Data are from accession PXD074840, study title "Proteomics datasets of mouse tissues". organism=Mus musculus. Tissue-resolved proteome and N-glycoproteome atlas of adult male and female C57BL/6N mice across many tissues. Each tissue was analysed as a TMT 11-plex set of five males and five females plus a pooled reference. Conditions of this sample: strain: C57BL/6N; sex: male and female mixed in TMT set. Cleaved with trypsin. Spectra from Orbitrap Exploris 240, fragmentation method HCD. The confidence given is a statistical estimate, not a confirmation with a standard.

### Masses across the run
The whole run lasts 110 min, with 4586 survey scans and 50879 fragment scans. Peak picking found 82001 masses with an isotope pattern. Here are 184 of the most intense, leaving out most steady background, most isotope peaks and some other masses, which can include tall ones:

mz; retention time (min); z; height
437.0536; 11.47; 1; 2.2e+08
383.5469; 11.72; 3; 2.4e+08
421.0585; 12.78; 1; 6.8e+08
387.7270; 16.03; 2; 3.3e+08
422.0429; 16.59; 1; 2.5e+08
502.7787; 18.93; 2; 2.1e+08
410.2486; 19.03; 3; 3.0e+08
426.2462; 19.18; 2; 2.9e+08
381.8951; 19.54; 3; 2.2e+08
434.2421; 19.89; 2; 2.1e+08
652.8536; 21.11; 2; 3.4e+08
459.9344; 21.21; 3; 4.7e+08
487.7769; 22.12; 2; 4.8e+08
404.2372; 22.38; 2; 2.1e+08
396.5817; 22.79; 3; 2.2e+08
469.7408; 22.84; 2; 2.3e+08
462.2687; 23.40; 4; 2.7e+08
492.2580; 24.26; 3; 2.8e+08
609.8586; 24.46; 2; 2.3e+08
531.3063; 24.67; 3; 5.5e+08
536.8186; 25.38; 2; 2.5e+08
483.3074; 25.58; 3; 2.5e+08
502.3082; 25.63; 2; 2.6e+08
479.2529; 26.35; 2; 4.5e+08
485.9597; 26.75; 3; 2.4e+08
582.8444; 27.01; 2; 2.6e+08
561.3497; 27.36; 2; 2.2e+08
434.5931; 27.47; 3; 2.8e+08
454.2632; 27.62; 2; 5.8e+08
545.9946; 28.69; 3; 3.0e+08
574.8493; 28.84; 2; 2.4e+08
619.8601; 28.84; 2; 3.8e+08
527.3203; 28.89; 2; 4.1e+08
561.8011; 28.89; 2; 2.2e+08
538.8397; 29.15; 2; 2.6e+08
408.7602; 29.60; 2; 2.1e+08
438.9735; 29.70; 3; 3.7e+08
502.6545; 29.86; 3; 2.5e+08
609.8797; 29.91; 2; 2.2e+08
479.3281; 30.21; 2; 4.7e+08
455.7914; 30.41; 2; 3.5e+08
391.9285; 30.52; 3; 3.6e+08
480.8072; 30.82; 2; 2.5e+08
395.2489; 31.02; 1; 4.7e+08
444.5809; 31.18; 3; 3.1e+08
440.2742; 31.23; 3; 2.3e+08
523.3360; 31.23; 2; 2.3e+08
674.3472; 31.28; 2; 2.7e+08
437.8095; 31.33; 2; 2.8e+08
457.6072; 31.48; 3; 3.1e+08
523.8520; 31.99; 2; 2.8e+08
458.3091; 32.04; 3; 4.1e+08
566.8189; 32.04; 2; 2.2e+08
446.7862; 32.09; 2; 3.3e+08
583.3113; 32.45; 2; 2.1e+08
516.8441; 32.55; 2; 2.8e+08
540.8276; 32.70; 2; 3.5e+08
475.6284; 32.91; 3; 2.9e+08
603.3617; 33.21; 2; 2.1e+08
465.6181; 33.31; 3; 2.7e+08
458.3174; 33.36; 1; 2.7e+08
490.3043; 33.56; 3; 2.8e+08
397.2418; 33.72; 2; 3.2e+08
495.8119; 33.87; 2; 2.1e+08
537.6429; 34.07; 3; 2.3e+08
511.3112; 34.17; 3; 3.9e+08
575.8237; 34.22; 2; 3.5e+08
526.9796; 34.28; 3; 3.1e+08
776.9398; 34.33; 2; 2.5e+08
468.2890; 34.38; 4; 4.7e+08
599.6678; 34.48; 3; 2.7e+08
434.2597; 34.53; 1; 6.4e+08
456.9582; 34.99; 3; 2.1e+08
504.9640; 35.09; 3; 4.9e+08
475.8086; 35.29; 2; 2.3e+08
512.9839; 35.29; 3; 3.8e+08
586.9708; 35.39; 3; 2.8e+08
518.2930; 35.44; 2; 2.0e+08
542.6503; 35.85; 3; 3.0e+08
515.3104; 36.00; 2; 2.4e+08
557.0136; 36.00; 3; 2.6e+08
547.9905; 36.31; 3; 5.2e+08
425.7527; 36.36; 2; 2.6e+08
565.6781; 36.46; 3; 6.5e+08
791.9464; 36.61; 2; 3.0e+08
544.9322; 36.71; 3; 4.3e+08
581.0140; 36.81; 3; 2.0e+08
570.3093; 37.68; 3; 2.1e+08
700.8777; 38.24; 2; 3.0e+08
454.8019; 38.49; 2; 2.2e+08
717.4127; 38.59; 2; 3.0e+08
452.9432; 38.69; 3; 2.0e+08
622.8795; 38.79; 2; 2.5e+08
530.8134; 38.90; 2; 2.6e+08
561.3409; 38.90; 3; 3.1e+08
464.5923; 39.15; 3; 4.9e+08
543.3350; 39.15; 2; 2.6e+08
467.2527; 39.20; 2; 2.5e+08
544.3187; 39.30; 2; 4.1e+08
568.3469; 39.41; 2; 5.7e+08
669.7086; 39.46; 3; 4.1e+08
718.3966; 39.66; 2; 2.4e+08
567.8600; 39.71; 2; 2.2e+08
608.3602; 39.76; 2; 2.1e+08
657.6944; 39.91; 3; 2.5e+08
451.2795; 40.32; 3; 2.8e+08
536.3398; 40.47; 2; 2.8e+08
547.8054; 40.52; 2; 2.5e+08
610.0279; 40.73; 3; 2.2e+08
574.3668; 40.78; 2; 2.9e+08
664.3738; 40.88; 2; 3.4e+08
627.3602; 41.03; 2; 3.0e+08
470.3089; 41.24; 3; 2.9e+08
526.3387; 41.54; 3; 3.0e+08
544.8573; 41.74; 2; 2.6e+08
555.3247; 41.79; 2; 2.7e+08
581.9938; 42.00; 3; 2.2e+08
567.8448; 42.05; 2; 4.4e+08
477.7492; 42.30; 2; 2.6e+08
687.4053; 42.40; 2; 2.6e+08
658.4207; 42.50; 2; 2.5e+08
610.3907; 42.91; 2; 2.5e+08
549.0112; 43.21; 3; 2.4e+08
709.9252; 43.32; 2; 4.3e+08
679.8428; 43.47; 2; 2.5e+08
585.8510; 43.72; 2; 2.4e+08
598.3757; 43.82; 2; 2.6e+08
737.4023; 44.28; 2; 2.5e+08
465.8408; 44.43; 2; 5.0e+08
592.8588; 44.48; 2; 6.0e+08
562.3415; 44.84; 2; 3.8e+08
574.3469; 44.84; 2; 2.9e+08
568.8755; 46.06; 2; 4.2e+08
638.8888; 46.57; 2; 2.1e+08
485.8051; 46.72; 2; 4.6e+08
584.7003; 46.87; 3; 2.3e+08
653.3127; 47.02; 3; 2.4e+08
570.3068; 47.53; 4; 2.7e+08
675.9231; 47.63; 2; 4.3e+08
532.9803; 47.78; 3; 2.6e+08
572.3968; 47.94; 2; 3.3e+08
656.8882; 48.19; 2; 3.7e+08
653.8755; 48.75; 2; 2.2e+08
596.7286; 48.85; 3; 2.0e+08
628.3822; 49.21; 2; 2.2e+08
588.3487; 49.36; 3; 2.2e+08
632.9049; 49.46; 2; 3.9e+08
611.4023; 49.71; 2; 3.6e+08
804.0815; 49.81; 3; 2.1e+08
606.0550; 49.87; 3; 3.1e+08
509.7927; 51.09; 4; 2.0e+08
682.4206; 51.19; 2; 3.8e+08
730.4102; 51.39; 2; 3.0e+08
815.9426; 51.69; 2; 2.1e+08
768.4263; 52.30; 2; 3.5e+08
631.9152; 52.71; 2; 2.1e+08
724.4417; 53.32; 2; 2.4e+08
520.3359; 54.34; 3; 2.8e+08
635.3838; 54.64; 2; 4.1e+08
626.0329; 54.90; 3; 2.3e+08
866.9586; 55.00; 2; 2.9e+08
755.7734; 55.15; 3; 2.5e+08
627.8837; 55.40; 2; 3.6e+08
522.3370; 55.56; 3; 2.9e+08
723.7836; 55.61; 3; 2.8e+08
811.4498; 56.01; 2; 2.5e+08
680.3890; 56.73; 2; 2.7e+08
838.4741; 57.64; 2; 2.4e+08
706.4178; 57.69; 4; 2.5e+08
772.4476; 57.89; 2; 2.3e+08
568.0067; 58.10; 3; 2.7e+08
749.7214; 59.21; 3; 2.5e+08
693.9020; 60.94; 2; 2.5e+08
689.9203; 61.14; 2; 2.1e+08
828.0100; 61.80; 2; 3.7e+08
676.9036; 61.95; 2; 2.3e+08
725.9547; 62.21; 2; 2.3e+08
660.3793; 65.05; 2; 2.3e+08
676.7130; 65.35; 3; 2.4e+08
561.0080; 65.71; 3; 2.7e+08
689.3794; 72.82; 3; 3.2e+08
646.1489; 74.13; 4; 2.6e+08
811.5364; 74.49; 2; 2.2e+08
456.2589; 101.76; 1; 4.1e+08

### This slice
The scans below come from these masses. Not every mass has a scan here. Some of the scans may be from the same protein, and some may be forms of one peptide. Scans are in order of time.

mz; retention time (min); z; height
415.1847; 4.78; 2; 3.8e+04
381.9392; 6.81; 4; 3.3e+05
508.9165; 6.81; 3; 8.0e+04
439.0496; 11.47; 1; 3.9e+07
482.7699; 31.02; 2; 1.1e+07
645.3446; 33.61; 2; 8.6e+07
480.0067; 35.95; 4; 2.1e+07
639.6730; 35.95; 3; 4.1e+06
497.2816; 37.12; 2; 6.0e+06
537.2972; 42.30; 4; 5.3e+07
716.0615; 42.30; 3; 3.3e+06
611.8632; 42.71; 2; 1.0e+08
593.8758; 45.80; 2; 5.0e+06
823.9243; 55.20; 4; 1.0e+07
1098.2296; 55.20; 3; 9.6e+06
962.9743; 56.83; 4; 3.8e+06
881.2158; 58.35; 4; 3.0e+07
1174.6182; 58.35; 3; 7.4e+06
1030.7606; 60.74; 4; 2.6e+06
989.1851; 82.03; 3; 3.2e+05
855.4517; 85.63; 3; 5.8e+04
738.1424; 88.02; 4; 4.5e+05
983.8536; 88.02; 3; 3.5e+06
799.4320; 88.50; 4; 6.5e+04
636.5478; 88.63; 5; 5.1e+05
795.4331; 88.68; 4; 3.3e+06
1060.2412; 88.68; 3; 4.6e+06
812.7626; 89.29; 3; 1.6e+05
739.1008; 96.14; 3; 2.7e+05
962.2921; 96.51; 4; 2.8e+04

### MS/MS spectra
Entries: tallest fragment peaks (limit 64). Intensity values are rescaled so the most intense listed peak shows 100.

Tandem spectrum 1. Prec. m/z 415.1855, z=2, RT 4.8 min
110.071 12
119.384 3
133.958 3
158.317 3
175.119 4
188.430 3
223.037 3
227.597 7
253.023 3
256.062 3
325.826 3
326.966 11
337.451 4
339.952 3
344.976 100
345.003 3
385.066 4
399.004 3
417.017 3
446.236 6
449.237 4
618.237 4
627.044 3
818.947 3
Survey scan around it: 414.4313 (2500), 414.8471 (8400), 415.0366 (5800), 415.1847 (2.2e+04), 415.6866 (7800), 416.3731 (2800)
Peaks accounted for: no assignments
Candidate sequences: not identified

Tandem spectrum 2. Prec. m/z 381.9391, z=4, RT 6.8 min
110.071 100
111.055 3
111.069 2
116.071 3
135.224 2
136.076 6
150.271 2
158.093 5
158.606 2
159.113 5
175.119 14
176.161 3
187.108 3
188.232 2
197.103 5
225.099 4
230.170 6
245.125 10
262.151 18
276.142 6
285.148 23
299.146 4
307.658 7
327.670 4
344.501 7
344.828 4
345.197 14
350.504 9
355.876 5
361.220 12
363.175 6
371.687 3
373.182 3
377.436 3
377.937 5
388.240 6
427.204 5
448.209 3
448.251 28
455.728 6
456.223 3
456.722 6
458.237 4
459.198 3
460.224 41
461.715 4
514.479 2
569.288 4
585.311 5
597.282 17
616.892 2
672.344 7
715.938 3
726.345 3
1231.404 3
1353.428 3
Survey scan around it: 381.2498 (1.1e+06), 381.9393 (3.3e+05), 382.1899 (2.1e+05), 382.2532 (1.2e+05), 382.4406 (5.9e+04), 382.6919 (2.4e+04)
Peaks accounted for: y1 +R (175.119), y2 +S (262.151), y3 +V (361.220), y4 +S (448.251), y5 +H (585.311), y6 +S (672.344), b1 +(tmt)-D (345.197), b2 +D (460.224), b3 +H (597.282), b3++ (299.146), b4++ +Q (363.175), b5++ +Q (427.204), y1-NH3 (158.093), y2-NH3 (245.125), y6-H2O++ (327.670), y8-H2O++ (455.728), y8-NH3++ (456.223), b6-H2O++ (461.715), a3 (569.288), precursor-H2O++++ (377.436), internal SV-CO (159.113), internal SV (187.108), internal SH-CO (197.103), internal SH (225.099), imm. H (110.071), cleaved tag (230.170)
Candidate sequences:
- (tmt)-DDHQQSHSVSR | 0.99

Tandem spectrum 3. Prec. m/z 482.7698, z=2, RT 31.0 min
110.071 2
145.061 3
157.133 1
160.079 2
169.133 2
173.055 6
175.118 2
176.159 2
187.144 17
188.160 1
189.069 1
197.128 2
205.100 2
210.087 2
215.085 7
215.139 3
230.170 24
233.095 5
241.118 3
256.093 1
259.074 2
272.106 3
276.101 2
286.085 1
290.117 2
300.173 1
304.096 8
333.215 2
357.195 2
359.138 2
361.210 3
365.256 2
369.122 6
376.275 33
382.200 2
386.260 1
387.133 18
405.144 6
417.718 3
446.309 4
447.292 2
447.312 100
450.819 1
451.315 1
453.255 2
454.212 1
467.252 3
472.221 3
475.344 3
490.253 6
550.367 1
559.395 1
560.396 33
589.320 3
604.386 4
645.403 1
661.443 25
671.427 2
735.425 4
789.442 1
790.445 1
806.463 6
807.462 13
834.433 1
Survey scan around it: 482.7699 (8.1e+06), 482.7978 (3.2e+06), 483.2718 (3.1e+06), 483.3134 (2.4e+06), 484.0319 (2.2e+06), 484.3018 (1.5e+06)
Peaks accounted for: y1 +K(tmt) (376.275), y2 +A (447.312), y3 +I (560.396), y4 +T (661.443), b2 +DG (173.055), b3 +M (304.096), b4 +T (405.144), b3-H2O (286.085), b4-H2O (387.133), a2 (145.061), a3 (276.101), internal TI-CO (187.144), internal GM (189.069), internal TI-H2O (197.128), internal MT-CO (205.100), internal MT-H2O (215.085), internal TI (215.139), internal MT (233.095), internal GMT-H2O (272.106), internal GMT (290.117), cleaved tag (230.170)
Candidate sequences:
- DGMTIAK(tmt) | 0.95

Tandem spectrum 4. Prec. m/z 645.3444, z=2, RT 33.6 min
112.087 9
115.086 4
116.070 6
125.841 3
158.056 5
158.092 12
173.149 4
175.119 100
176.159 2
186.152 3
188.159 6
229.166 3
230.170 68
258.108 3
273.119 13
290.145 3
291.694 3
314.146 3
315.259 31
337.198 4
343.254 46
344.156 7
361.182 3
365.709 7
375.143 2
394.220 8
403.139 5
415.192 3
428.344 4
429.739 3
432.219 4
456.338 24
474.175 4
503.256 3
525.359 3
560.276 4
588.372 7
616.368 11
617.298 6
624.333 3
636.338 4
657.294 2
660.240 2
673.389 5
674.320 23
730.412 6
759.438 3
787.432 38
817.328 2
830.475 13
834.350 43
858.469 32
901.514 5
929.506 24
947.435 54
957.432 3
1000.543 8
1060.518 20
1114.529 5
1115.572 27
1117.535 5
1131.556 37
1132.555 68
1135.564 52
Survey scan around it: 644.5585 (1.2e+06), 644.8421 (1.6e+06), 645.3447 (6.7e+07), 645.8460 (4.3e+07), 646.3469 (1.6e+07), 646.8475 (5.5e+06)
Peaks accounted for: y1 +R (175.119), y2 +D (290.145), y3 +A (361.182), y4 +A (432.219), y5 +A (503.256), y6 +G (560.276), y7 +G (617.298), y8 +G (674.320), y9 +C(cam) (834.350), y10 +L (947.435), b1 +(tmt)-L (343.254), b2 +L (456.338), b3 +C(cam) (616.368), b4 +G (673.389), b5 +G (730.412), b6 +G (787.432), b7 +A (858.469), b8 +A (929.506), b9 +A (1000.543), b10 +D (1115.572), y1-NH3 (158.092), y2-NH3 (273.119), y3-NH3 (344.156), y4-NH3 (415.192), y8-NH3 (657.294), y9-NH3 (817.328), a1 (315.259), a2 (428.344), a3 (588.372), a6 (759.438), a7 (830.475), a8 (901.514), precursor-H2O++ (636.338), internal AAD (258.108), imm. R-NH3 (112.087), cleaved tag (230.170)
Candidate sequences:
- (tmt)-LLC(cam)GGGAAADR | 0.99

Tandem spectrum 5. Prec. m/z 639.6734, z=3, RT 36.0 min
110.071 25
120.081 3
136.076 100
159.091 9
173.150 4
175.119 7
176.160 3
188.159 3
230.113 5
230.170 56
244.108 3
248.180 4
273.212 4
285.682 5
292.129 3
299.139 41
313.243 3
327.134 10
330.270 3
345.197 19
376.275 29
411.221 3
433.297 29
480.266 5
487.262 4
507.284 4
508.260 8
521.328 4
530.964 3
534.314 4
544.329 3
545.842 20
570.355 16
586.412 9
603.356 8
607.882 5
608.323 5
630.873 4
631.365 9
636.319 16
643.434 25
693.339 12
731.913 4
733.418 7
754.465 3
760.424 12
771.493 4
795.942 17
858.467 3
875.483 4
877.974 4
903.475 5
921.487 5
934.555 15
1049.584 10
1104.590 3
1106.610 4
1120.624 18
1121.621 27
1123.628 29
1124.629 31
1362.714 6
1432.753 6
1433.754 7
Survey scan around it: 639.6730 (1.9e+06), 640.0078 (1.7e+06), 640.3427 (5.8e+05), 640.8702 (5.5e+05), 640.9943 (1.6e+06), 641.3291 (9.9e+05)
Peaks accounted for: y1 +K(tmt) (376.275), y2 +G (433.297), y3 +H (570.355), y3++ (285.682), y4 +Y (733.418), y5++ +K(tmt) (545.842), y6++ +D (603.356), y8++ +WA (731.913), y9++ +G (760.424), y9+++ (507.284), y10++ +A (795.942), y10+++ (530.964), b2 +YY (327.134), a2 (299.139), internal GW (244.108), internal YAG (292.129), internal K(tmt)Y (521.328), internal ADK(tmt) (544.329), imm. H (110.071), imm. Y (136.076), imm. W (159.091), cleaved tag (230.170)
Candidate sequences:
- YYAGWADK(tmt)YHGK(tmt) | 0.99

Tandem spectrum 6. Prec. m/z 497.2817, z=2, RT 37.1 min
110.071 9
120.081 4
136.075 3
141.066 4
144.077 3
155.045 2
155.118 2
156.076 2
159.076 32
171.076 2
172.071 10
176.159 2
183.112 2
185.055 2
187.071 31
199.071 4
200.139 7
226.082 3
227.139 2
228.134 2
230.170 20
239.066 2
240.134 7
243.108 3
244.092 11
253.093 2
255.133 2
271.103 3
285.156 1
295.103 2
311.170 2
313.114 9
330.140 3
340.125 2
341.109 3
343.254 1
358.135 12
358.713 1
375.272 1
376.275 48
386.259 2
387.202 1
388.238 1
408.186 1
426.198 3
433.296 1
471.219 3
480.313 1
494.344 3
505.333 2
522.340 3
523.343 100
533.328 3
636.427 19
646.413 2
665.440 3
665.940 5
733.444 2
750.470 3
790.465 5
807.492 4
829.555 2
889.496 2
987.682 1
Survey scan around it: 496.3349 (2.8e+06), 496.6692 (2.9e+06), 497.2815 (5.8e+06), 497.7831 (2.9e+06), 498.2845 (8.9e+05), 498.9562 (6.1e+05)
Peaks accounted for: y1 +K(tmt) (376.275), y2 +F (523.343), y3 +L (636.427), y5 +GG (750.470), b2 +QD (244.092), b4 +GG (358.135), b5 +L (471.219), y2-H2O (505.333), y5-NH3 (733.444), b2-H2O (226.082), b4-H2O (340.125), b4-NH3 (341.109), a4 (330.140), internal GGL (228.134), imm. F (120.081), cleaved tag (230.170)
Candidate sequences:
- QDGGLFK(tmt) | 0.85
- other | 0.15

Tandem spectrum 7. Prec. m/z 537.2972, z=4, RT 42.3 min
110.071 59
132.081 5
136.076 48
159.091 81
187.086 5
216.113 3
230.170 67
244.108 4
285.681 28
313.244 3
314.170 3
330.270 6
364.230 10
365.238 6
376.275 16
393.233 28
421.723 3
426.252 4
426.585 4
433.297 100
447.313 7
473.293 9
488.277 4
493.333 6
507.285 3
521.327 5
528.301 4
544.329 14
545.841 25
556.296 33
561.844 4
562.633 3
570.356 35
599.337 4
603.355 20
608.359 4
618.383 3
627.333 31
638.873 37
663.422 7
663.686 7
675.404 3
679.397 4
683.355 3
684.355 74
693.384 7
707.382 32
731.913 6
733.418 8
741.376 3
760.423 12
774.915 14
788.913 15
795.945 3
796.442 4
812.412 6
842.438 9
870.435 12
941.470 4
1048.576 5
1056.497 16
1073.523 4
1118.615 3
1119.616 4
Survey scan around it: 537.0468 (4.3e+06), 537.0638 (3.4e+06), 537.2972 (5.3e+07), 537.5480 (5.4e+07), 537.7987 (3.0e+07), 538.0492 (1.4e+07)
Against scan 5, this peptide measures about 229.16 Da heavier. Recurring here: that scan's y3++, y4, y5++, y6++, y8++, y9++, y9+++ and y10++. Moved by the same mass: that scan's b2 to 556.296.
Peaks accounted for: y1 +K(tmt) (376.275), y2 +G (433.297), y3 +H (570.356), y3++ (285.681), y4 +Y (733.418), y5++ +K(tmt) (545.841), y5+++ (364.230), y6++ +D (603.355), y7++ +A (638.873), y7+++ (426.252), y8++ +W (731.913), y8+++ (488.277), y9++ +G (760.423), y9+++ (507.285), y10++ +A (795.945), b1 +(tmt)-Y (393.233), b2 +Y (556.296), b3 +A (627.333), b4 +G (684.355), b5 +W (870.435), b6 +A (941.470), b7 +D (1056.497), b8++ +K(tmt) (707.382), b9++ +Y (788.913), a1 (365.238), a2 (528.301), a3 (599.337), a5 (842.438), internal GW-CO (216.113), internal GW (244.108), internal DK(tmt) (473.293), internal K(tmt)Y-CO (493.333), internal K(tmt)Y (521.327), internal ADK(tmt) (544.329), imm. H (110.071), imm. Y (136.076), imm. W (159.091), cleaved tag (230.170), y7+++ M+1 (426.585), y10++ M+1 (796.442)
Candidate sequences:
- (tmt)-YYAGWADK(tmt)YHGK(tmt) | 0.99

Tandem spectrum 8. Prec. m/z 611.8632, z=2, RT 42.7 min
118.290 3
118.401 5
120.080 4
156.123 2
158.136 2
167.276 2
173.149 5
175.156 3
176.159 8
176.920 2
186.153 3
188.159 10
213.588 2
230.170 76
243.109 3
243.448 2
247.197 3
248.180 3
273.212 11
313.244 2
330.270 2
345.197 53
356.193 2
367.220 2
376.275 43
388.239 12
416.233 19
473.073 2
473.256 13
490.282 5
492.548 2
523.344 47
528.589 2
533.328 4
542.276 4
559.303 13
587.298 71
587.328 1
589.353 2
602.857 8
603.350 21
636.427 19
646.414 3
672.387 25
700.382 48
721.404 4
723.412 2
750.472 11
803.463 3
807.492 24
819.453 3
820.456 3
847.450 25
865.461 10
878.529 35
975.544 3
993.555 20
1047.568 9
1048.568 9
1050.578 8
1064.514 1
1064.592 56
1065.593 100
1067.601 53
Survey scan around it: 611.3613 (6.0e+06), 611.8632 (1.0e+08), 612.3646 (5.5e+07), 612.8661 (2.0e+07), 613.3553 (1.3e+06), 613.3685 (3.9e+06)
Peaks accounted for: y1 +K(tmt) (376.275), y2 +F (523.344), y3 +L (636.427), y5 +GG (750.472), y6 +Q (878.529), b1 +(tmt)-D (345.197), b2 +Q (473.256), b4 +GG (587.298), b5 +L (700.382), b6 +F (847.450), a4 (559.303), a5 (672.387), a6 (819.453), precursor-H2O++ (602.857), precursor-NH3++ (603.350), internal QGG (243.109), internal QGGL (356.193), imm. F (120.080), cleaved tag (230.170), a6 M+1 (820.456)
Candidate sequences:
- (tmt)-DQGGLFK(tmt) | 0.50
- (tmt)-QDGGLFK(tmt) | 0.20
- other | 0.30

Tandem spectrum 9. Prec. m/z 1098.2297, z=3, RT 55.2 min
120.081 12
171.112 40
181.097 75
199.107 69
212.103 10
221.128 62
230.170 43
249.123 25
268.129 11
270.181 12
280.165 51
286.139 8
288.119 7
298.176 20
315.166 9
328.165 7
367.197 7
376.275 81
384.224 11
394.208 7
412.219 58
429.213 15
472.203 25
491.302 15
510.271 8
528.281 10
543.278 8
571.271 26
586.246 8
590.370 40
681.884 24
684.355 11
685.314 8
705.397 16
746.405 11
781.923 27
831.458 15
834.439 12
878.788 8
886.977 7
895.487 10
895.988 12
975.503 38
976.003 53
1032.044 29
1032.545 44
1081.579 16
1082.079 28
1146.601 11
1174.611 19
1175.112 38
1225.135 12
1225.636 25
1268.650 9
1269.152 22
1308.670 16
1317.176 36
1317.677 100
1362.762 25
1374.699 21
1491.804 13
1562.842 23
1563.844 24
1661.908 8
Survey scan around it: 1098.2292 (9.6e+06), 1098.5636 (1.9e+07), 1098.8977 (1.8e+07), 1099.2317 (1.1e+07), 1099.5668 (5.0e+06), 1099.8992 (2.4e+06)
Peaks accounted for: y1 +K(tmt) (376.275), y2 +D (491.302), y3 +V (590.370), y4 +D (705.397), y5 +E (834.439), y8 +GNK(tmt) (1362.762), y8++ (681.884), y9 +E (1491.804), y9++ (746.405), y10 +A (1562.842), y10++ (781.923), y11 +V (1661.908), y11++ (831.458), y12++ +Q (895.487), y13++ +C(cam) (975.503), y14++ +I (1032.044), y15++ +V (1081.579), y17++ +GE (1174.611), y18++ +T (1225.135), y19++ +S (1268.650), y20++ +P (1317.176), b2 +TF (249.123), y12-NH3++ (886.977), y20-NH3++ (1308.670), b3-H2O (328.165), b4-H2O (429.213), b5-H2O (528.281), a2 (221.128), internal VA (171.112), internal PT-H2O (181.097), internal PT (199.107), internal NP (212.103), internal PST-H2O (268.129), internal PTV-H2O (280.165), internal PST (286.139), internal TGE (288.119), internal PTV (298.176), internal TVN (315.166), internal PTVN (412.219), internal PSTGE (472.203), internal PSTGEV (571.271), imm. F (120.081), cleaved tag (230.170), y12++ M+1 (895.988), y13++ M+1 (976.003), y14++ M+1 (1032.545), y15++ M+1 (1082.079), y17++ M+1 (1175.112), y18++ M+1 (1225.636), y19++ M+1 (1269.152), y20++ M+1 (1317.677), y10 M+1 (1563.844)
Candidate sequences:
- TFPTVNPSTGEVIC(cam)QVAEGNK(tmt)EDVDK(tmt) | 0.99

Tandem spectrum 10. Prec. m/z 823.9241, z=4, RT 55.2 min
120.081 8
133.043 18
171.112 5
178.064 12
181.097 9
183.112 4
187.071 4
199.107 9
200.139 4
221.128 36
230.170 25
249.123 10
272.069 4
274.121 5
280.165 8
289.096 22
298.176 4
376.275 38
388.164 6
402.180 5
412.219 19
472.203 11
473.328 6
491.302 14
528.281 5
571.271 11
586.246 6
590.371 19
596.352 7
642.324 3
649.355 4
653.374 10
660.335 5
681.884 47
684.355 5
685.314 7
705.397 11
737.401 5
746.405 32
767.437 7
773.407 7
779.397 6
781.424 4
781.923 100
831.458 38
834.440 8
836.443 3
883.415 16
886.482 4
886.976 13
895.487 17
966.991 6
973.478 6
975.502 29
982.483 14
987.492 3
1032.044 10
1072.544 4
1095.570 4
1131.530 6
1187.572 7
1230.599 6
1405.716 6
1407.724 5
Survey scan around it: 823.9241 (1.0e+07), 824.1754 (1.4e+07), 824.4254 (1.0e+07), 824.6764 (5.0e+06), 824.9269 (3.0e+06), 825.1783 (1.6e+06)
Same neutral mass as scan 9, at another charge and at about the same time. The peaks in common include scan 9's y5, y8++, y9++, y10++, y11++, y12++, y13++ and y14++.
Peaks accounted for: y1 +K(tmt) (376.275), y2 +D (491.302), y3 +V (590.371), y4 +D (705.397), y5 +E (834.440), y6++ +K(tmt) (596.352), y7++ +N (653.374), y8++ +G (681.884), y9++ +E (746.405), y10++ +A (781.923), y11++ +V (831.458), y12++ +Q (895.487), y13++ +C(cam) (975.502), y14++ +I (1032.044), b2 +TF (249.123), b6 (660.335), b11 (1131.530), b12 +V (1230.599), y9-H2O++ (737.401), y10-NH3++ (773.407), y12-H2O++ (886.482), y12-NH3++ (886.976), y13-NH3++ (966.991), b5-H2O (528.281), b6-H2O (642.324), a2 (221.128), internal VA (171.112), internal PT-H2O (181.097), internal GE (187.071), internal PT (199.107), internal IC(cam) (274.121), internal PTV-H2O (280.165), internal C(cam)Q (289.096), internal PTV (298.176), internal C(cam)QV (388.164), internal IC(cam)Q (402.180), internal PTVN (412.219), internal PSTGE (472.203), internal PSTGEV (571.271), imm. F (120.081), imm. C(cam) (133.043), cleaved tag (230.170)
Candidate sequences:
- TFPTVNPSTGEVIC(cam)QVAEGNK(tmt)EDVDK(tmt) | 0.99

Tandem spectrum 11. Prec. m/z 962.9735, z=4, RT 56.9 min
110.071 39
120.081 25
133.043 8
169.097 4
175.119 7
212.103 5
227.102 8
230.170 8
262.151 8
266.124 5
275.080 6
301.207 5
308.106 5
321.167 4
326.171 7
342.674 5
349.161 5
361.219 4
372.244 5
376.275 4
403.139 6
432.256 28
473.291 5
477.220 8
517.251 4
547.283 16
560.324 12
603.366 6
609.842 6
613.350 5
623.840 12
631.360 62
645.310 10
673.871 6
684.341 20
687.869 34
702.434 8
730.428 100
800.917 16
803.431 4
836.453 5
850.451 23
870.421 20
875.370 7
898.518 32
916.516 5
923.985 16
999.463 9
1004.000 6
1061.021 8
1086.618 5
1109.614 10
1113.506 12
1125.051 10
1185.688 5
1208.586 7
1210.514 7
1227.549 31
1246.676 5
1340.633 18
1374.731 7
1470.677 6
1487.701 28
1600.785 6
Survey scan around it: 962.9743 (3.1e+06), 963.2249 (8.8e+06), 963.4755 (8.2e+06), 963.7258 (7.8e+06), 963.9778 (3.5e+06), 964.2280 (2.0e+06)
Peaks accounted for: y1 +R (175.119), y2 +S (262.151), y3 +V (361.219), y4 +A (432.256), y5 +D (547.283), y6 +H (684.341), y6++ (342.674), y7 +W (870.421), y8 +E (999.463), y9 +N (1113.506), y10 +N (1227.549), y11 +I (1340.633), y12 +F (1487.701), y13 +I (1600.785), b1 +(tmt)-A (301.207), b2 +A (372.244), b3 +T (473.291), b4 +S (560.324), b5 +A (631.360), b6 +V (730.428), b8 +PA (898.518), b10 +PN (1109.614), b11 +H (1246.676), b11++ (623.840), b12 +Q (1374.731), b12++ (687.869), b14++ +PE (800.917), b15++ +V (850.451), b16++ +F (923.985), b17++ +C(cam) (1004.000), b18++ +N (1061.021), b19++ +Q (1125.051), y10-NH3 (1210.514), y12-NH3 (1470.677), b5-H2O (613.350), a5 (603.366), a6 (702.434), internal PA (169.097), internal PN (212.103), internal PE (227.102), internal HQ (266.124), internal C(cam)N (275.080), internal FC(cam) (308.106), internal PEV (326.171), internal PNH (349.161), internal C(cam)NQ (403.139), internal PNHQ (477.220), internal PAPNH (517.251), internal PAPNHQ (645.310), imm. H (110.071), imm. F (120.081), imm. C(cam) (133.043), cleaved tag (230.170)
Candidate sequences:
- (tmt)-AATSAVPAPNHQPEVFC(cam)NQIFINNEWHDAVSR | 0.99

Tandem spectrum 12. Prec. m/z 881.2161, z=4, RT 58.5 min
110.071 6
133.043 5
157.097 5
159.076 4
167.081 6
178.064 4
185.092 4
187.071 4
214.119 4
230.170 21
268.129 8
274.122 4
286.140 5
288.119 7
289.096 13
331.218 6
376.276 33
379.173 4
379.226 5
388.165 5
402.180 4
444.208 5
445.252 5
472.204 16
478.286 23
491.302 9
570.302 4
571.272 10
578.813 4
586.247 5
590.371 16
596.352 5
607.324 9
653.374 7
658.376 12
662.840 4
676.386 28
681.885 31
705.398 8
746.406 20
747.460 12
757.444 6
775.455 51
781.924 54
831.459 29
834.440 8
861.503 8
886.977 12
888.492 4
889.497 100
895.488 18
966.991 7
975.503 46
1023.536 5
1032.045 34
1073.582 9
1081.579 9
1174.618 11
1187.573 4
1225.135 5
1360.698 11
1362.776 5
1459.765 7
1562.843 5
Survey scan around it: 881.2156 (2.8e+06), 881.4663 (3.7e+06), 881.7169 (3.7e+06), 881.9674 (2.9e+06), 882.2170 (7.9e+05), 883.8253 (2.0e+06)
Compared with scan 10, this peptide measures about 229.17 Da heavier. Shared peaks include that scan's y7++, y8++, y9++, y10++, y11++, y12++, y13++ and y14++. Shifted by that mass: scan 10's b2 to 478.286, b6 to 889.497, b11 to 1360.698, b12 to 1459.765.
Peaks accounted for: y1 +K(tmt) (376.276), y2 +D (491.302), y3 +V (590.371), y4 +D (705.398), y5 +E (834.440), y6++ +K(tmt) (596.352), y7++ +N (653.374), y8++ +G (681.885), y9++ +E (746.406), y10 +A (1562.843), y10++ (781.924), y11++ +V (831.459), y12++ +Q (895.488), y13++ +C(cam) (975.503), y14++ +I (1032.045), y15++ +V (1081.579), y18++ +TGE (1225.135), b1 +(tmt)-T (331.218), b2 +F (478.286), b4 +PT (676.386), b5 +V (775.455), b6 +N (889.497), b8 +PS (1073.582), b11 +TGE (1360.698), b12 +V (1459.765), y12-NH3++ (886.977), y13-NH3++ (966.991), y14-NH3++ (1023.536), b4-H2O (658.376), b5-H2O (757.444), a5 (747.460), a6 (861.503), precursor+++ (1174.618), internal PS-CO (157.097), internal TG (159.076), internal PS-H2O (167.081), internal PS (185.092), internal GE (187.071), internal VN (214.119), internal PST-H2O (268.129), internal IC(cam) (274.122), internal PST (286.140), internal TGE (288.119), internal C(cam)Q (289.096), internal C(cam)QV (388.165), internal IC(cam)Q (402.180), internal PSTGE (472.204), internal PSTGEV (571.272), imm. C(cam) (133.043), cleaved tag (230.170)
Candidate sequences:
- (tmt)-TFPTVNPSTGEVIC(cam)QVAEGNK(tmt)EDVDK(tmt) | 0.99

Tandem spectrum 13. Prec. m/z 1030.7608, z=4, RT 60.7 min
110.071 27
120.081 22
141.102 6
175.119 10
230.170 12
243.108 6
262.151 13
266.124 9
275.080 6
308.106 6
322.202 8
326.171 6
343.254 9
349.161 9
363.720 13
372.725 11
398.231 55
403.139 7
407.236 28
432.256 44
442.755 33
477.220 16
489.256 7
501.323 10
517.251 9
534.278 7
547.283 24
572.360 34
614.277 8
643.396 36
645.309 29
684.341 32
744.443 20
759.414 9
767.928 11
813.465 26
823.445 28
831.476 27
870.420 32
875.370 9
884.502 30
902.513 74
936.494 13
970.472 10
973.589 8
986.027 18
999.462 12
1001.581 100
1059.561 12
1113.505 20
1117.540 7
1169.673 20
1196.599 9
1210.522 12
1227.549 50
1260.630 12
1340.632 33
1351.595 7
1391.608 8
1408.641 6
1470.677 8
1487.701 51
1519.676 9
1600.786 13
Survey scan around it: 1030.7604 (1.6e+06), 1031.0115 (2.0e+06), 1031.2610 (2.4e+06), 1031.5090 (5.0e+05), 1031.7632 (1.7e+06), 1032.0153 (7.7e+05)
Compared with scan 11, this peptide measures about 271.15 Da heavier. The peaks in common include that scan's y6, y7, y8, y9, y10, y11, y12 and y13. Moved by the same mass: scan 11's b1 to 572.360 (b4 here), b2 to 643.396 (b5 here), b3 to 744.443 (b6 here), b4 to 831.476 (b7 here), b5 to 902.513 (b8 here).
Peaks accounted for: y1 +R (175.119), y2 +S (262.151), y4 +AV (432.256), y5 +D (547.283), y6 +H (684.341), y7 +W (870.420), y8 +E (999.462), y9 +N (1113.505), y10 +N (1227.549), y10++ (614.277), y11 +I (1340.632), y12 +F (1487.701), y13 +I (1600.786), b1 +(tmt)-L (343.254), b3 +SA (501.323), b4 +A (572.360), b5 +A (643.396), b6 +T (744.443), b7 +S (831.476), b8 +A (902.513), b9 +V (1001.581), b11 +PA (1169.673), b14++ +PNH (759.414), b15++ +Q (823.445), b17++ +PE (936.494), b18++ +V (986.027), b19++ +F (1059.561), b21++ +C(cam)N (1196.599), b22++ +Q (1260.630), y10-NH3 (1210.522), y12-NH3 (1470.677), b7-H2O (813.465), b8-H2O (884.502), a9 (973.589), internal NQ (243.108), internal HQ (266.124), internal C(cam)N (275.080), internal FC(cam) (308.106), internal PEV (326.171), internal PNH (349.161), internal C(cam)NQ (403.139), internal PNHQ (477.220), internal PAPNH (517.251), internal PAPNHQ (645.309), imm. H (110.071), imm. F (120.081), cleaved tag (230.170)
Candidate sequences:
- (tmt)-LSAAATSAVPAPNHQPEVFC(cam)NQIFINNEWHDAVSR | 0.99

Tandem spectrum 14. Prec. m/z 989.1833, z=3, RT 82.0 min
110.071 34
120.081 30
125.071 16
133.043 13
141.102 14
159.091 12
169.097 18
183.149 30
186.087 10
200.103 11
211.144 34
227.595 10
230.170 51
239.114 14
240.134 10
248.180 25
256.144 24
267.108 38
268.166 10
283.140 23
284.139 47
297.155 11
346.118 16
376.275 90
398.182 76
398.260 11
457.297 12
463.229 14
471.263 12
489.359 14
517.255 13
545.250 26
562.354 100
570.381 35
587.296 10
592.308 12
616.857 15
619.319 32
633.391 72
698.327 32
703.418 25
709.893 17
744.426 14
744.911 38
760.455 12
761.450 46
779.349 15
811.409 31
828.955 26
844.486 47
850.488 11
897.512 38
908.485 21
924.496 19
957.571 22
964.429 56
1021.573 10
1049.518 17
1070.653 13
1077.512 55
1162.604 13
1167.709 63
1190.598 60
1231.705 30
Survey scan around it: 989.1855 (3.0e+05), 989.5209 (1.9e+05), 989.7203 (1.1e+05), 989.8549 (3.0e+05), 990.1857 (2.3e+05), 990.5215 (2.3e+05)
Peaks accounted for: y1 +K(tmt) (376.275), y2 +W (562.354), y3 +A (633.391), y4 +Q (761.450), y5 +M(ox) (908.485), y6 +L (1021.573), y8 +PL (1231.705), b2 +HE (267.108), b4 +PV (463.229), b6 +GV (619.319), b7 +C(cam) (779.349), b9 +GQ (964.429), b10 +I (1077.512), b11 +I (1190.598), y4-NH3 (744.426), y5-CH4SO (844.486), y6-CH4SO (957.571), y7-CH4SO (1070.653), y8-CH4SO (1167.709), a2 (239.114), a10 (1049.518), a11 (1162.604), internal IP-CO (183.149), internal GQ (186.087), internal QA (200.103), internal IP (211.144), internal PW-CO (256.144), internal PW (284.139), internal C(cam)GQ (346.118), internal PWN (398.182), internal PLLM(ox) (471.263), internal PWNF (545.250), imm. H (110.071), imm. F (120.081), imm. C(cam) (133.043), imm. W (159.091), cleaved tag (230.170)
Candidate sequences:
- HEPVGVC(cam)GQIIPWNFPLLM(ox)QAWK(tmt) | 0.99

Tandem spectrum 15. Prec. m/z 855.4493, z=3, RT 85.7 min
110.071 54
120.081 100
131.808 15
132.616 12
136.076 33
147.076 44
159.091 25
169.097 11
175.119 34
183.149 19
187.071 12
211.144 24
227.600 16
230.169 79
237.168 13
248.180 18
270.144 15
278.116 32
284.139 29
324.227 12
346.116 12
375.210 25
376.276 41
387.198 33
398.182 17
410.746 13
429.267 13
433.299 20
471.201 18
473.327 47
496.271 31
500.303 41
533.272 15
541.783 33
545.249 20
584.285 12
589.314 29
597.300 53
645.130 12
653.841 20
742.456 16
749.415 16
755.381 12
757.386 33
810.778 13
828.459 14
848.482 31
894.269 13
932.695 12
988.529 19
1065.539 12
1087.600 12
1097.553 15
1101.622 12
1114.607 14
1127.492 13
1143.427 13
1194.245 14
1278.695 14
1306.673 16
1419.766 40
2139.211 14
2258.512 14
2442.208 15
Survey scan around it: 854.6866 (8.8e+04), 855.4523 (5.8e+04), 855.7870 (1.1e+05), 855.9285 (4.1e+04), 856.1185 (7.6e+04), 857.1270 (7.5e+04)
Peaks accounted for: y1 +Q (147.076), y2 +M (278.116), b2 +(tmt)-HE (496.271), b5 +PVG (749.415), b5++ (375.210), b6 +V (848.482), b8 +C(cam)G (1065.539), b8++ (533.272), b9++ +Q (597.300), b10 +I (1306.673), b10++ (653.841), b11 +I (1419.766), internal IIP (324.227), internal C(cam)GQ (346.116), internal PWN (398.182), internal PWNF (545.249), imm. H (110.071), imm. F (120.081), imm. W (159.091), cleaved tag (230.169)
Candidate sequences:
- (tmt)-HEPVGVC(cam)GQIIPWNFPLLMQ | 0.90

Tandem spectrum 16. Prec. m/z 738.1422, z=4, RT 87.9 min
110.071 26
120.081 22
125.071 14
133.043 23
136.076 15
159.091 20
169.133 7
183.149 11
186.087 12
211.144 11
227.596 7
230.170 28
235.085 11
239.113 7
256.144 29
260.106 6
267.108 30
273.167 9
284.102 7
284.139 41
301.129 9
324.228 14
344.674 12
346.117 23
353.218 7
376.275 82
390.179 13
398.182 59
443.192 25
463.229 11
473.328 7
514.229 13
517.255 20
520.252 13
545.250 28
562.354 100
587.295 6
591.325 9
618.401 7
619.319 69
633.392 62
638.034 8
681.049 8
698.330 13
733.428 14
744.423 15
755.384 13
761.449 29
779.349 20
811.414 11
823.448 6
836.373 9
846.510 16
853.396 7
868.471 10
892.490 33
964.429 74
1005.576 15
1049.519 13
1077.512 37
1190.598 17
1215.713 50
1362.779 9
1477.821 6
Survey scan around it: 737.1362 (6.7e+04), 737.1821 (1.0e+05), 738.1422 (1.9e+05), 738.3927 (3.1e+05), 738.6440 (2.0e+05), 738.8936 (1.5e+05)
Against scan 14, this peptide measures about 15.99 Da lighter. Recurring here: scan 14's b7, b9, b10, b11, y1, y2, y3 and y4. Shifted by that mass: that scan's y5 to 892.490, y6 to 1005.576, y8 to 1215.713.
Peaks accounted for: y1 +K(tmt) (376.275), y2 +W (562.354), y3 +A (633.392), y4 +Q (761.449), y5 +M (892.490), y6 +L (1005.576), y8 +PL (1215.713), y9 +F (1362.779), b2 +HE (267.108), b4 +PV (463.229), b5 +G (520.252), b6 +V (619.319), b7 +C(cam) (779.349), b7++ (390.179), b8 +G (836.373), b9 +Q (964.429), b10 +I (1077.512), b11 +I (1190.598), y2-NH3++ (273.167), y4-NH3 (744.423), y11-NH3++ (823.448), a2 (239.113), a6 (591.325), a10 (1049.519), internal IP-CO (183.149), internal GQ (186.087), internal IP (211.144), internal PW-CO (256.144), internal VC(cam) (260.106), internal PW (284.139), internal WN (301.129), internal IIP (324.228), internal C(cam)GQ (346.117), internal PVGV (353.218), internal PWN (398.182), internal PWNF (545.250), internal PWNFPL (755.384), imm. H (110.071), imm. F (120.081), imm. C(cam) (133.043), imm. W (159.091), cleaved tag (230.170)
Candidate sequences:
- HEPVGVC(cam)GQIIPWNFPLLMQAWK(tmt) | 0.99

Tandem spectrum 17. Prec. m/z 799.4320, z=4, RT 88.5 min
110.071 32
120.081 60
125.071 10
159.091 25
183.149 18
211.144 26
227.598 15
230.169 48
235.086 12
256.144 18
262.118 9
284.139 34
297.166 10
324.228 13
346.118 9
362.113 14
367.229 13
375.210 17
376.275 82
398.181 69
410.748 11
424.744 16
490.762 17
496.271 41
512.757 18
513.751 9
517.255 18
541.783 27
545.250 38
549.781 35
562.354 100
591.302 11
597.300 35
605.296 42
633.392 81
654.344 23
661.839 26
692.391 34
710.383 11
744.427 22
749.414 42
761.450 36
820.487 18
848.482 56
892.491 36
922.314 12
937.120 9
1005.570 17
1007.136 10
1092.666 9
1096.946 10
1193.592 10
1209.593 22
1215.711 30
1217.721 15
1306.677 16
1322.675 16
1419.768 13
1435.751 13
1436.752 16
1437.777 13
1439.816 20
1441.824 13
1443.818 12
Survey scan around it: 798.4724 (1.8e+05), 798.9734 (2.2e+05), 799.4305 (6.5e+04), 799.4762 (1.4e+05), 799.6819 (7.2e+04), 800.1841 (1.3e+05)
Compared with scan 14, this peptide measures about 229.17 Da heavier. Recurring here: scan 14's y1, y2, y3 and y4. Moved by the same mass: scan 14's b2 to 496.271, b4 to 692.391, b6 to 848.482, b9 to 1193.592, b10 to 1306.677.
Peaks accounted for: y1 +K(tmt) (376.275), y2 +W (562.354), y3 +A (633.392), y4 +Q (761.450), y5 +M (892.491), y6 +L (1005.570), y8 +PL (1215.711), b1 +(tmt)-H (367.229), b2 +E (496.271), b3++ +P (297.166), b4 +V (692.391), b5 +G (749.414), b5++ (375.210), b6 +V (848.482), b6++ (424.744), b9 +C(cam)GQ (1193.592), b9++ (597.300), b10 +I (1306.677), b11 +I (1419.768), b11++ (710.383), y4-NH3 (744.427), a6 (820.487), internal IP-CO (183.149), internal IP (211.144), internal NF (262.118), internal IIP (324.228), internal C(cam)GQ (346.118), imm. H (110.071), imm. F (120.081), imm. W (159.091), cleaved tag (230.169)
Candidate sequences:
- (tmt)-HEPVGVC(cam)GQIIPW(ox)NFPLLMQAWK(tmt) | 0.80
- (tmt)-HEPVGVC(cam)GQIIP(ox)WNFPLLMQAWK(tmt) | 0.15

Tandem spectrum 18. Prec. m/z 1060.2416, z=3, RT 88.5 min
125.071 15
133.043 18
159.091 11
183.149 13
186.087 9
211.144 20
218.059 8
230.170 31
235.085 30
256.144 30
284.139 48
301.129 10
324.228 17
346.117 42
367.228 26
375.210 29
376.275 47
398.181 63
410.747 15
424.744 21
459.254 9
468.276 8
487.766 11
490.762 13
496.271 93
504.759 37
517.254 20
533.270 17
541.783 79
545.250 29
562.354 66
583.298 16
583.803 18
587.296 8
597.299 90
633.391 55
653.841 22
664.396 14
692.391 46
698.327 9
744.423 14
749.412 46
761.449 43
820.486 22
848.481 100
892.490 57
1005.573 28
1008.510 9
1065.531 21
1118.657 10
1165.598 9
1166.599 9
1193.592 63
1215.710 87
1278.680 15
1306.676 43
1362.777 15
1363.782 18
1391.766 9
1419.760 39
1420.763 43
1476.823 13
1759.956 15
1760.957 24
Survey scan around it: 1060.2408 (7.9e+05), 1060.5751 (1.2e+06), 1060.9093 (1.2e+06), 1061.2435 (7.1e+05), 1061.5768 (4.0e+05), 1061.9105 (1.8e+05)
Against scan 16, this peptide measures about 229.16 Da heavier. The peaks in common include that scan's y1, y2, y3, y4, y5, y6, y8 and y9. Moved by the same mass: that scan's b2 to 496.271, b4 to 692.391, b5 to 749.412, b6 to 848.481, b7 to 1008.510.
Peaks accounted for: y1 +K(tmt) (376.275), y2 +W (562.354), y3 +A (633.391), y4 +Q (761.449), y5 +M (892.490), y6 +L (1005.573), y7 +L (1118.657), y8 +P (1215.710), y9 +F (1362.777), y10 +N (1476.823), y12 +PW (1759.956), b1 +(tmt)-H (367.228), b2 +E (496.271), b4 +PV (692.391), b5 +G (749.412), b5++ (375.210), b6 +V (848.481), b6++ (424.744), b7 +C(cam) (1008.510), b7++ (504.759), b8 +G (1065.531), b8++ (533.270), b9 +Q (1193.592), b9++ (597.299), b10 +I (1306.676), b10++ (653.841), b11 +I (1419.760), y4-NH3 (744.423), a2 (468.276), a4 (664.396), a6 (820.486), a9 (1165.598), a10 (1278.680), a11 (1391.766), internal IP-CO (183.149), internal GQ (186.087), internal IP (211.144), internal C(cam)G (218.059), internal PW-CO (256.144), internal PW (284.139), internal WN (301.129), internal IIP (324.228), internal C(cam)GQ (346.117), internal PWN (398.181), internal PWNF (545.250), imm. C(cam) (133.043), imm. W (159.091), cleaved tag (230.170), a9 M+1 (1166.599), y9 M+1 (1363.782), b11 M+1 (1420.763), y12 M+1 (1760.957)
Candidate sequences:
- (tmt)-HEPVGVC(cam)GQIIPWNFPLLMQAWK(tmt) | 0.99

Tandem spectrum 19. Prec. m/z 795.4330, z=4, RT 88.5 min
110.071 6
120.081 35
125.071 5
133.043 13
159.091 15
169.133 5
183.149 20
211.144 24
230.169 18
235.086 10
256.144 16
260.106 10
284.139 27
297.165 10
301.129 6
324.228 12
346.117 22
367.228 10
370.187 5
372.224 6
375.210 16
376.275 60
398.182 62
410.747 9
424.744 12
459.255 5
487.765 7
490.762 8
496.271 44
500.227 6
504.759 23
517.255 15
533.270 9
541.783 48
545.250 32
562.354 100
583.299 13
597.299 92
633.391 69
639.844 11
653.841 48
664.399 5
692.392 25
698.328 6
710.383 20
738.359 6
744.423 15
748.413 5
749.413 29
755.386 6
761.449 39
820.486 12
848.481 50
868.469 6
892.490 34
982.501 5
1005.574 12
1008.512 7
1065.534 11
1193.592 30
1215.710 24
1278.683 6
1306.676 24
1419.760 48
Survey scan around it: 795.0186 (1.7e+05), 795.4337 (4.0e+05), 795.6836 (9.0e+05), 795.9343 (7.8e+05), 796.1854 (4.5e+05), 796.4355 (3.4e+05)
Same neutral mass as scan 18, in a different charge state and at about the same time. Shared peaks include that scan's b11, y1, y2, y3, y4, y5, y6 and y8.
Peaks accounted for: y1 +K(tmt) (376.275), y2 +W (562.354), y3 +A (633.391), y4 +Q (761.449), y5 +M (892.490), y6 +L (1005.574), y8 +PL (1215.710), b1 +(tmt)-H (367.228), b2 +E (496.271), b3++ +P (297.165), b4 +V (692.392), b5 +G (749.413), b5++ (375.210), b6 +V (848.481), b6++ (424.744), b7 +C(cam) (1008.512), b7++ (504.759), b8 +G (1065.534), b8++ (533.270), b9 +Q (1193.592), b9++ (597.299), b10 +I (1306.676), b10++ (653.841), b11 +I (1419.760), b11++ (710.383), b15++ (982.501), y4-NH3 (744.423), a4 (664.399), a6 (820.486), a10 (1278.683), internal IP-CO (183.149), internal IP (211.144), internal PW-CO (256.144), internal VC(cam) (260.106), internal PW (284.139), internal WN (301.129), internal IIP (324.228), internal C(cam)GQ (346.117), internal PWN (398.182), internal PWNF (545.250), internal PWNFPL (755.386), imm. H (110.071), imm. F (120.081), imm. C(cam) (133.043), imm. W (159.091), cleaved tag (230.169)
Candidate sequences:
- (tmt)-HEPVGVC(cam)GQIIPWNFPLLMQAWK(tmt) | 0.99

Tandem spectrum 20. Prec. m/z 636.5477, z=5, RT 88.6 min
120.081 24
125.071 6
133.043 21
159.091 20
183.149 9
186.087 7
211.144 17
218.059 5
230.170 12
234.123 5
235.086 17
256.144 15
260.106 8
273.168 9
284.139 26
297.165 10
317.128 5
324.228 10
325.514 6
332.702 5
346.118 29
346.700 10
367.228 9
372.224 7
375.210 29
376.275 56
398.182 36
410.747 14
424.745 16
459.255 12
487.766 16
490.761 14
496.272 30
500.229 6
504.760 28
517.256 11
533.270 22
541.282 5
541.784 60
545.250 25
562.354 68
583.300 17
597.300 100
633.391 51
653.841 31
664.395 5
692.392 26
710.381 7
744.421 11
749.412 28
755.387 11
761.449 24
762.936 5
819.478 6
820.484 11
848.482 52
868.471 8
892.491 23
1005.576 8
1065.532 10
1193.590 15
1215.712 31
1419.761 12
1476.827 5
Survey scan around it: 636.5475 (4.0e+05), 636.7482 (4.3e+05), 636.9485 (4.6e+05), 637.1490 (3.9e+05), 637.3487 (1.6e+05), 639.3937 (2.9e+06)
The same neutral mass as scan 19, at another charge and at about the same time. Recurring here: that scan's b11++, y1, y2, y3, y4, y5, y6 and y8.
Peaks accounted for: y1 +K(tmt) (376.275), y2 +W (562.354), y3 +A (633.391), y4 +Q (761.449), y5 +M (892.491), y6 +L (1005.576), y8 +PL (1215.712), y10 +NF (1476.827), b1 +(tmt)-H (367.228), b2 +E (496.272), b3++ +P (297.165), b4 +V (692.392), b4++ (346.700), b5 +G (749.412), b5++ (375.210), b6 +V (848.482), b6++ (424.745), b7++ +C(cam) (504.760), b8 +G (1065.532), b8++ (533.270), b9 +Q (1193.590), b9++ (597.300), b10++ +I (653.841), b11 +I (1419.761), b11++ (710.381), y2-NH3++ (273.168), y4-NH3 (744.421), a4 (664.395), a6 (820.484), internal IP-CO (183.149), internal GQ (186.087), internal IP (211.144), internal C(cam)G (218.059), internal PW-CO (256.144), internal VC(cam) (260.106), internal PW (284.139), internal GVC(cam) (317.128), internal IIP (324.228), internal C(cam)GQ (346.118), internal PWN (398.182), internal PWNF (545.250), internal PWNFPL (755.387), imm. F (120.081), imm. C(cam) (133.043), imm. W (159.091), cleaved tag (230.170)
Candidate sequences:
- (tmt)-HEPVGVC(cam)GQIIPWNFPLLMQAWK(tmt) | 0.99

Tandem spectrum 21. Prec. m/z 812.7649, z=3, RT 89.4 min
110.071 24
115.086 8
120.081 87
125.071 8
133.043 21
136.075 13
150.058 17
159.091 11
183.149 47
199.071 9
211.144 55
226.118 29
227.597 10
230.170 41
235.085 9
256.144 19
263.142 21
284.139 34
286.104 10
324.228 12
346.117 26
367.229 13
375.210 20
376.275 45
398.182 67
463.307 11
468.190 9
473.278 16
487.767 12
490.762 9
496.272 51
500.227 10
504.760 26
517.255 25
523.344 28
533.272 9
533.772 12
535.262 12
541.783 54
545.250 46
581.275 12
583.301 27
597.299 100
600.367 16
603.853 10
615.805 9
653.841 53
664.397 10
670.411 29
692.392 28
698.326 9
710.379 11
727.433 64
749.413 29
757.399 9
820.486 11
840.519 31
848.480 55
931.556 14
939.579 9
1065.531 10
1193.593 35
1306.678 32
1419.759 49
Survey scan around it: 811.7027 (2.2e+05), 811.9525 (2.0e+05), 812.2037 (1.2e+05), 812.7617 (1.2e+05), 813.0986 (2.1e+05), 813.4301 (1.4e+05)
Against scan 15, this peptide measures about 128.05 Da lighter. Recurring here: scan 15's b5++, b6, b8, b8++, b9++, b10, b10++ and b11. Moved by the same mass: that scan's y2 to 150.058 (y1 here).
Peaks accounted for: y1 +M (150.058), y2 +L (263.142), y4 +PL (473.278), b1 +(tmt)-H (367.229), b2 +E (496.272), b4 +PV (692.392), b5 +G (749.413), b5++ (375.210), b6 +V (848.480), b7++ +C(cam) (504.760), b8 +G (1065.531), b8++ (533.272), b9 +Q (1193.593), b9++ (597.299), b10 +I (1306.678), b10++ (653.841), b11 +I (1419.759), b11++ (710.379), a4 (664.397), a6 (820.486), internal IP-CO (183.149), internal IP (211.144), internal PW-CO (256.144), internal PW (284.139), internal IIP (324.228), internal C(cam)GQ (346.117), internal PWN (398.182), internal PWNF (545.250), imm. H (110.071), imm. F (120.081), imm. C(cam) (133.043), imm. W (159.091), cleaved tag (230.170), b8++ M+1 (533.772)
Candidate sequences:
- (tmt)-HEPVGVC(cam)GQIIPWNFPLLM | 0.99

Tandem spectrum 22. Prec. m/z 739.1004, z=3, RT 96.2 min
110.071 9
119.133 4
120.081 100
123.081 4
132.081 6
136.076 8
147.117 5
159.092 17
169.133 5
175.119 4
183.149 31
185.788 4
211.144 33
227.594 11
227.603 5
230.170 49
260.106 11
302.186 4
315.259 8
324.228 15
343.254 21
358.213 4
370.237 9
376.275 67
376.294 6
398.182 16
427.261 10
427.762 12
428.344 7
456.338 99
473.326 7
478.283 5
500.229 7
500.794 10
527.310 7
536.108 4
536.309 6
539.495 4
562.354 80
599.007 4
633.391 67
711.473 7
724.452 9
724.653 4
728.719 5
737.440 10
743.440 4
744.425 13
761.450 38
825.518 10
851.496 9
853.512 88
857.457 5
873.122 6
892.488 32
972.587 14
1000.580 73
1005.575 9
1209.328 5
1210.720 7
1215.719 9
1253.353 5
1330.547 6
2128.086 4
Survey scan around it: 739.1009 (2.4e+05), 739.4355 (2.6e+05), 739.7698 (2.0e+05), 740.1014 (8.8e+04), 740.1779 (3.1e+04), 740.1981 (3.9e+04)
Against scan 16, this peptide measures about 734.26 Da lighter. Shared peaks include that scan's y1, y2, y3, y4, y5, y6 and y8. Moved by the same mass: that scan's b10 to 343.254 (b1 here), b11 to 456.338 (b2 here).
Peaks accounted for: y1 +K(tmt) (376.275), y2 +W (562.354), y3 +A (633.391), y4 +Q (761.450), y5 +M (892.488), y6 +L (1005.575), y8 +PL (1215.719), b1 +(tmt)-I (343.254), b2 +I (456.338), b5 +PWN (853.512), b6 +F (1000.580), b8 +PL (1210.720), y4-H2O (743.440), y4-NH3 (744.425), a1 (315.259), a2 (428.344), a5 (825.518), a6 (972.587), internal IP-CO (183.149), internal IP (211.144), internal MQ (260.106), internal PLL (324.228), internal FPL (358.213), internal PWN (398.182), imm. F (120.081), imm. W (159.092), cleaved tag (230.170)
Candidate sequences:
- (tmt)-IIPWNFPLLMQAWK(tmt) | 0.99

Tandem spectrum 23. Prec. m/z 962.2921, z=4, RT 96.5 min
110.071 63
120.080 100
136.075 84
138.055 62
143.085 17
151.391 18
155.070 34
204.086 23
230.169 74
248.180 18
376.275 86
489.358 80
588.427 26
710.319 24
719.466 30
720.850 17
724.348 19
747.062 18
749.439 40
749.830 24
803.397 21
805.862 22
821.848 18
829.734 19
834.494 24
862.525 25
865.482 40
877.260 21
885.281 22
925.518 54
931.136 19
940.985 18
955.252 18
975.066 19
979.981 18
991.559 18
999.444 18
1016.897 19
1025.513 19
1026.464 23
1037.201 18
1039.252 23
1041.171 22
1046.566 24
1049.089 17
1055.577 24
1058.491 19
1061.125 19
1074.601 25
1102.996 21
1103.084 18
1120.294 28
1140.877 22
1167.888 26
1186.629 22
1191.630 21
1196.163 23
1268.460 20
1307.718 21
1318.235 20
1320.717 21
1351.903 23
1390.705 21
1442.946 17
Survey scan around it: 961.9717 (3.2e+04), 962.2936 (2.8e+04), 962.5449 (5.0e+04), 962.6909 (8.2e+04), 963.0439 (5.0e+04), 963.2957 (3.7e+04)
Peaks accounted for: y1 +K(tmt) (376.275), y2 +L (489.358), y3 +V (588.427), y4 +M (719.466), y5 +D (834.494), b5 (749.439), b6 +L (862.525), b7 +E (991.559), b10 +TLD (1320.717), b13++ +N(deam)GK(tmt) (925.518), b15++ +PY (1055.577), b8-H2O (1074.601), b15-H2O++ (1046.566), b18-H2O++ (1196.163), imm. Y (136.075), cleaved tag (230.169)
Candidate sequences:
- (tmt)-TYLAALETLDN(deam)GK(tmt)PYVISYLVDLDMVLK(tmt) | 0.90

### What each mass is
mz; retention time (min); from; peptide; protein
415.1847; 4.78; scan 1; no label; -
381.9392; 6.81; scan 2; (tmt)-DDHQQSHSVSR; Sec16b
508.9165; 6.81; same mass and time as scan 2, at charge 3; (tmt)-DDHQQSHSVSR; Sec16b
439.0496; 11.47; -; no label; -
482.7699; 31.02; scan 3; DGMTIAK(tmt); Aldh2
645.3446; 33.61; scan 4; (tmt)-LLC(cam)GGGAAADR; Aldh2
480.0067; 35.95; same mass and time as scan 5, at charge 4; YYAGWADK(tmt)YHGK(tmt); Aldh2
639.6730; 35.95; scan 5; YYAGWADK(tmt)YHGK(tmt); Aldh2
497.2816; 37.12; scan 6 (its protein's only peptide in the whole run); QDGGLFK(tmt); Tcf7l2 (rests on one peptide)
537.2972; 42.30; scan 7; (tmt)-YYAGWADK(tmt)YHGK(tmt); Aldh2
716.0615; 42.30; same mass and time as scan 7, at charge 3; (tmt)-YYAGWADK(tmt)YHGK(tmt); Aldh2
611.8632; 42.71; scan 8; (tmt)-DQGGLFK(tmt) (uncertain); -
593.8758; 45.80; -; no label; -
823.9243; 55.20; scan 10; TFPTVNPSTGEVIC(cam)QVAEGNK(tmt)EDVDK(tmt); Aldh2
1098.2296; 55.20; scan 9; TFPTVNPSTGEVIC(cam)QVAEGNK(tmt)EDVDK(tmt); Aldh2
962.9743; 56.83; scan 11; (tmt)-AATSAVPAPNHQPEVFC(cam)NQIFINNEWHDAVSR; Aldh2
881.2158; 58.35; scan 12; (tmt)-TFPTVNPSTGEVIC(cam)QVAEGNK(tmt)EDVDK(tmt); Aldh2
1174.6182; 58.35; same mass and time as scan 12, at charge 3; (tmt)-TFPTVNPSTGEVIC(cam)QVAEGNK(tmt)EDVDK(tmt); Aldh2
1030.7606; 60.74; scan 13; (tmt)-LSAAATSAVPAPNHQPEVFC(cam)NQIFINNEWHDAVSR; Aldh2
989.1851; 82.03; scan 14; HEPVGVC(cam)GQIIPWNFPLLM(ox)QAWK(tmt); Aldh2
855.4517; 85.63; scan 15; (tmt)-HEPVGVC(cam)GQIIPWNFPLLMQ; Aldh2
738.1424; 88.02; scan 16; HEPVGVC(cam)GQIIPWNFPLLMQAWK(tmt); Aldh2
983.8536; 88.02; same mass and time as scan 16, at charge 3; HEPVGVC(cam)GQIIPWNFPLLMQAWK(tmt); Aldh2
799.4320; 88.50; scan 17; (tmt)-HEPVGVC(cam)GQIIPW(ox)NFPLLMQAWK(tmt) (site uncertain); Aldh2
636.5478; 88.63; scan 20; (tmt)-HEPVGVC(cam)GQIIPWNFPLLMQAWK(tmt); Aldh2
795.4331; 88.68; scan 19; (tmt)-HEPVGVC(cam)GQIIPWNFPLLMQAWK(tmt); Aldh2
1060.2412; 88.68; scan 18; (tmt)-HEPVGVC(cam)GQIIPWNFPLLMQAWK(tmt); Aldh2
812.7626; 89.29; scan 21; (tmt)-HEPVGVC(cam)GQIIPWNFPLLM; Aldh2
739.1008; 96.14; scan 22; (tmt)-IIPWNFPLLMQAWK(tmt); Aldh2
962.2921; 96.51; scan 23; (tmt)-TYLAALETLDN(deam)GK(tmt)PYVISYLVDLDMVLK(tmt); Aldh2

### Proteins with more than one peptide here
- Scans 3, 4, 5, 7, 9, 10, 11, 12, 13, 14, 15, 16, 17, 18, 19, 20, 21, 22 and 23: 11 peptides of Aldehyde dehydrogenase, mitochondrial (Aldh2, P47738). These scans cover residues 19-53, 55-80, 119-146, 150-161, 175-197, 386-396 and 410-416 of its 519 residues.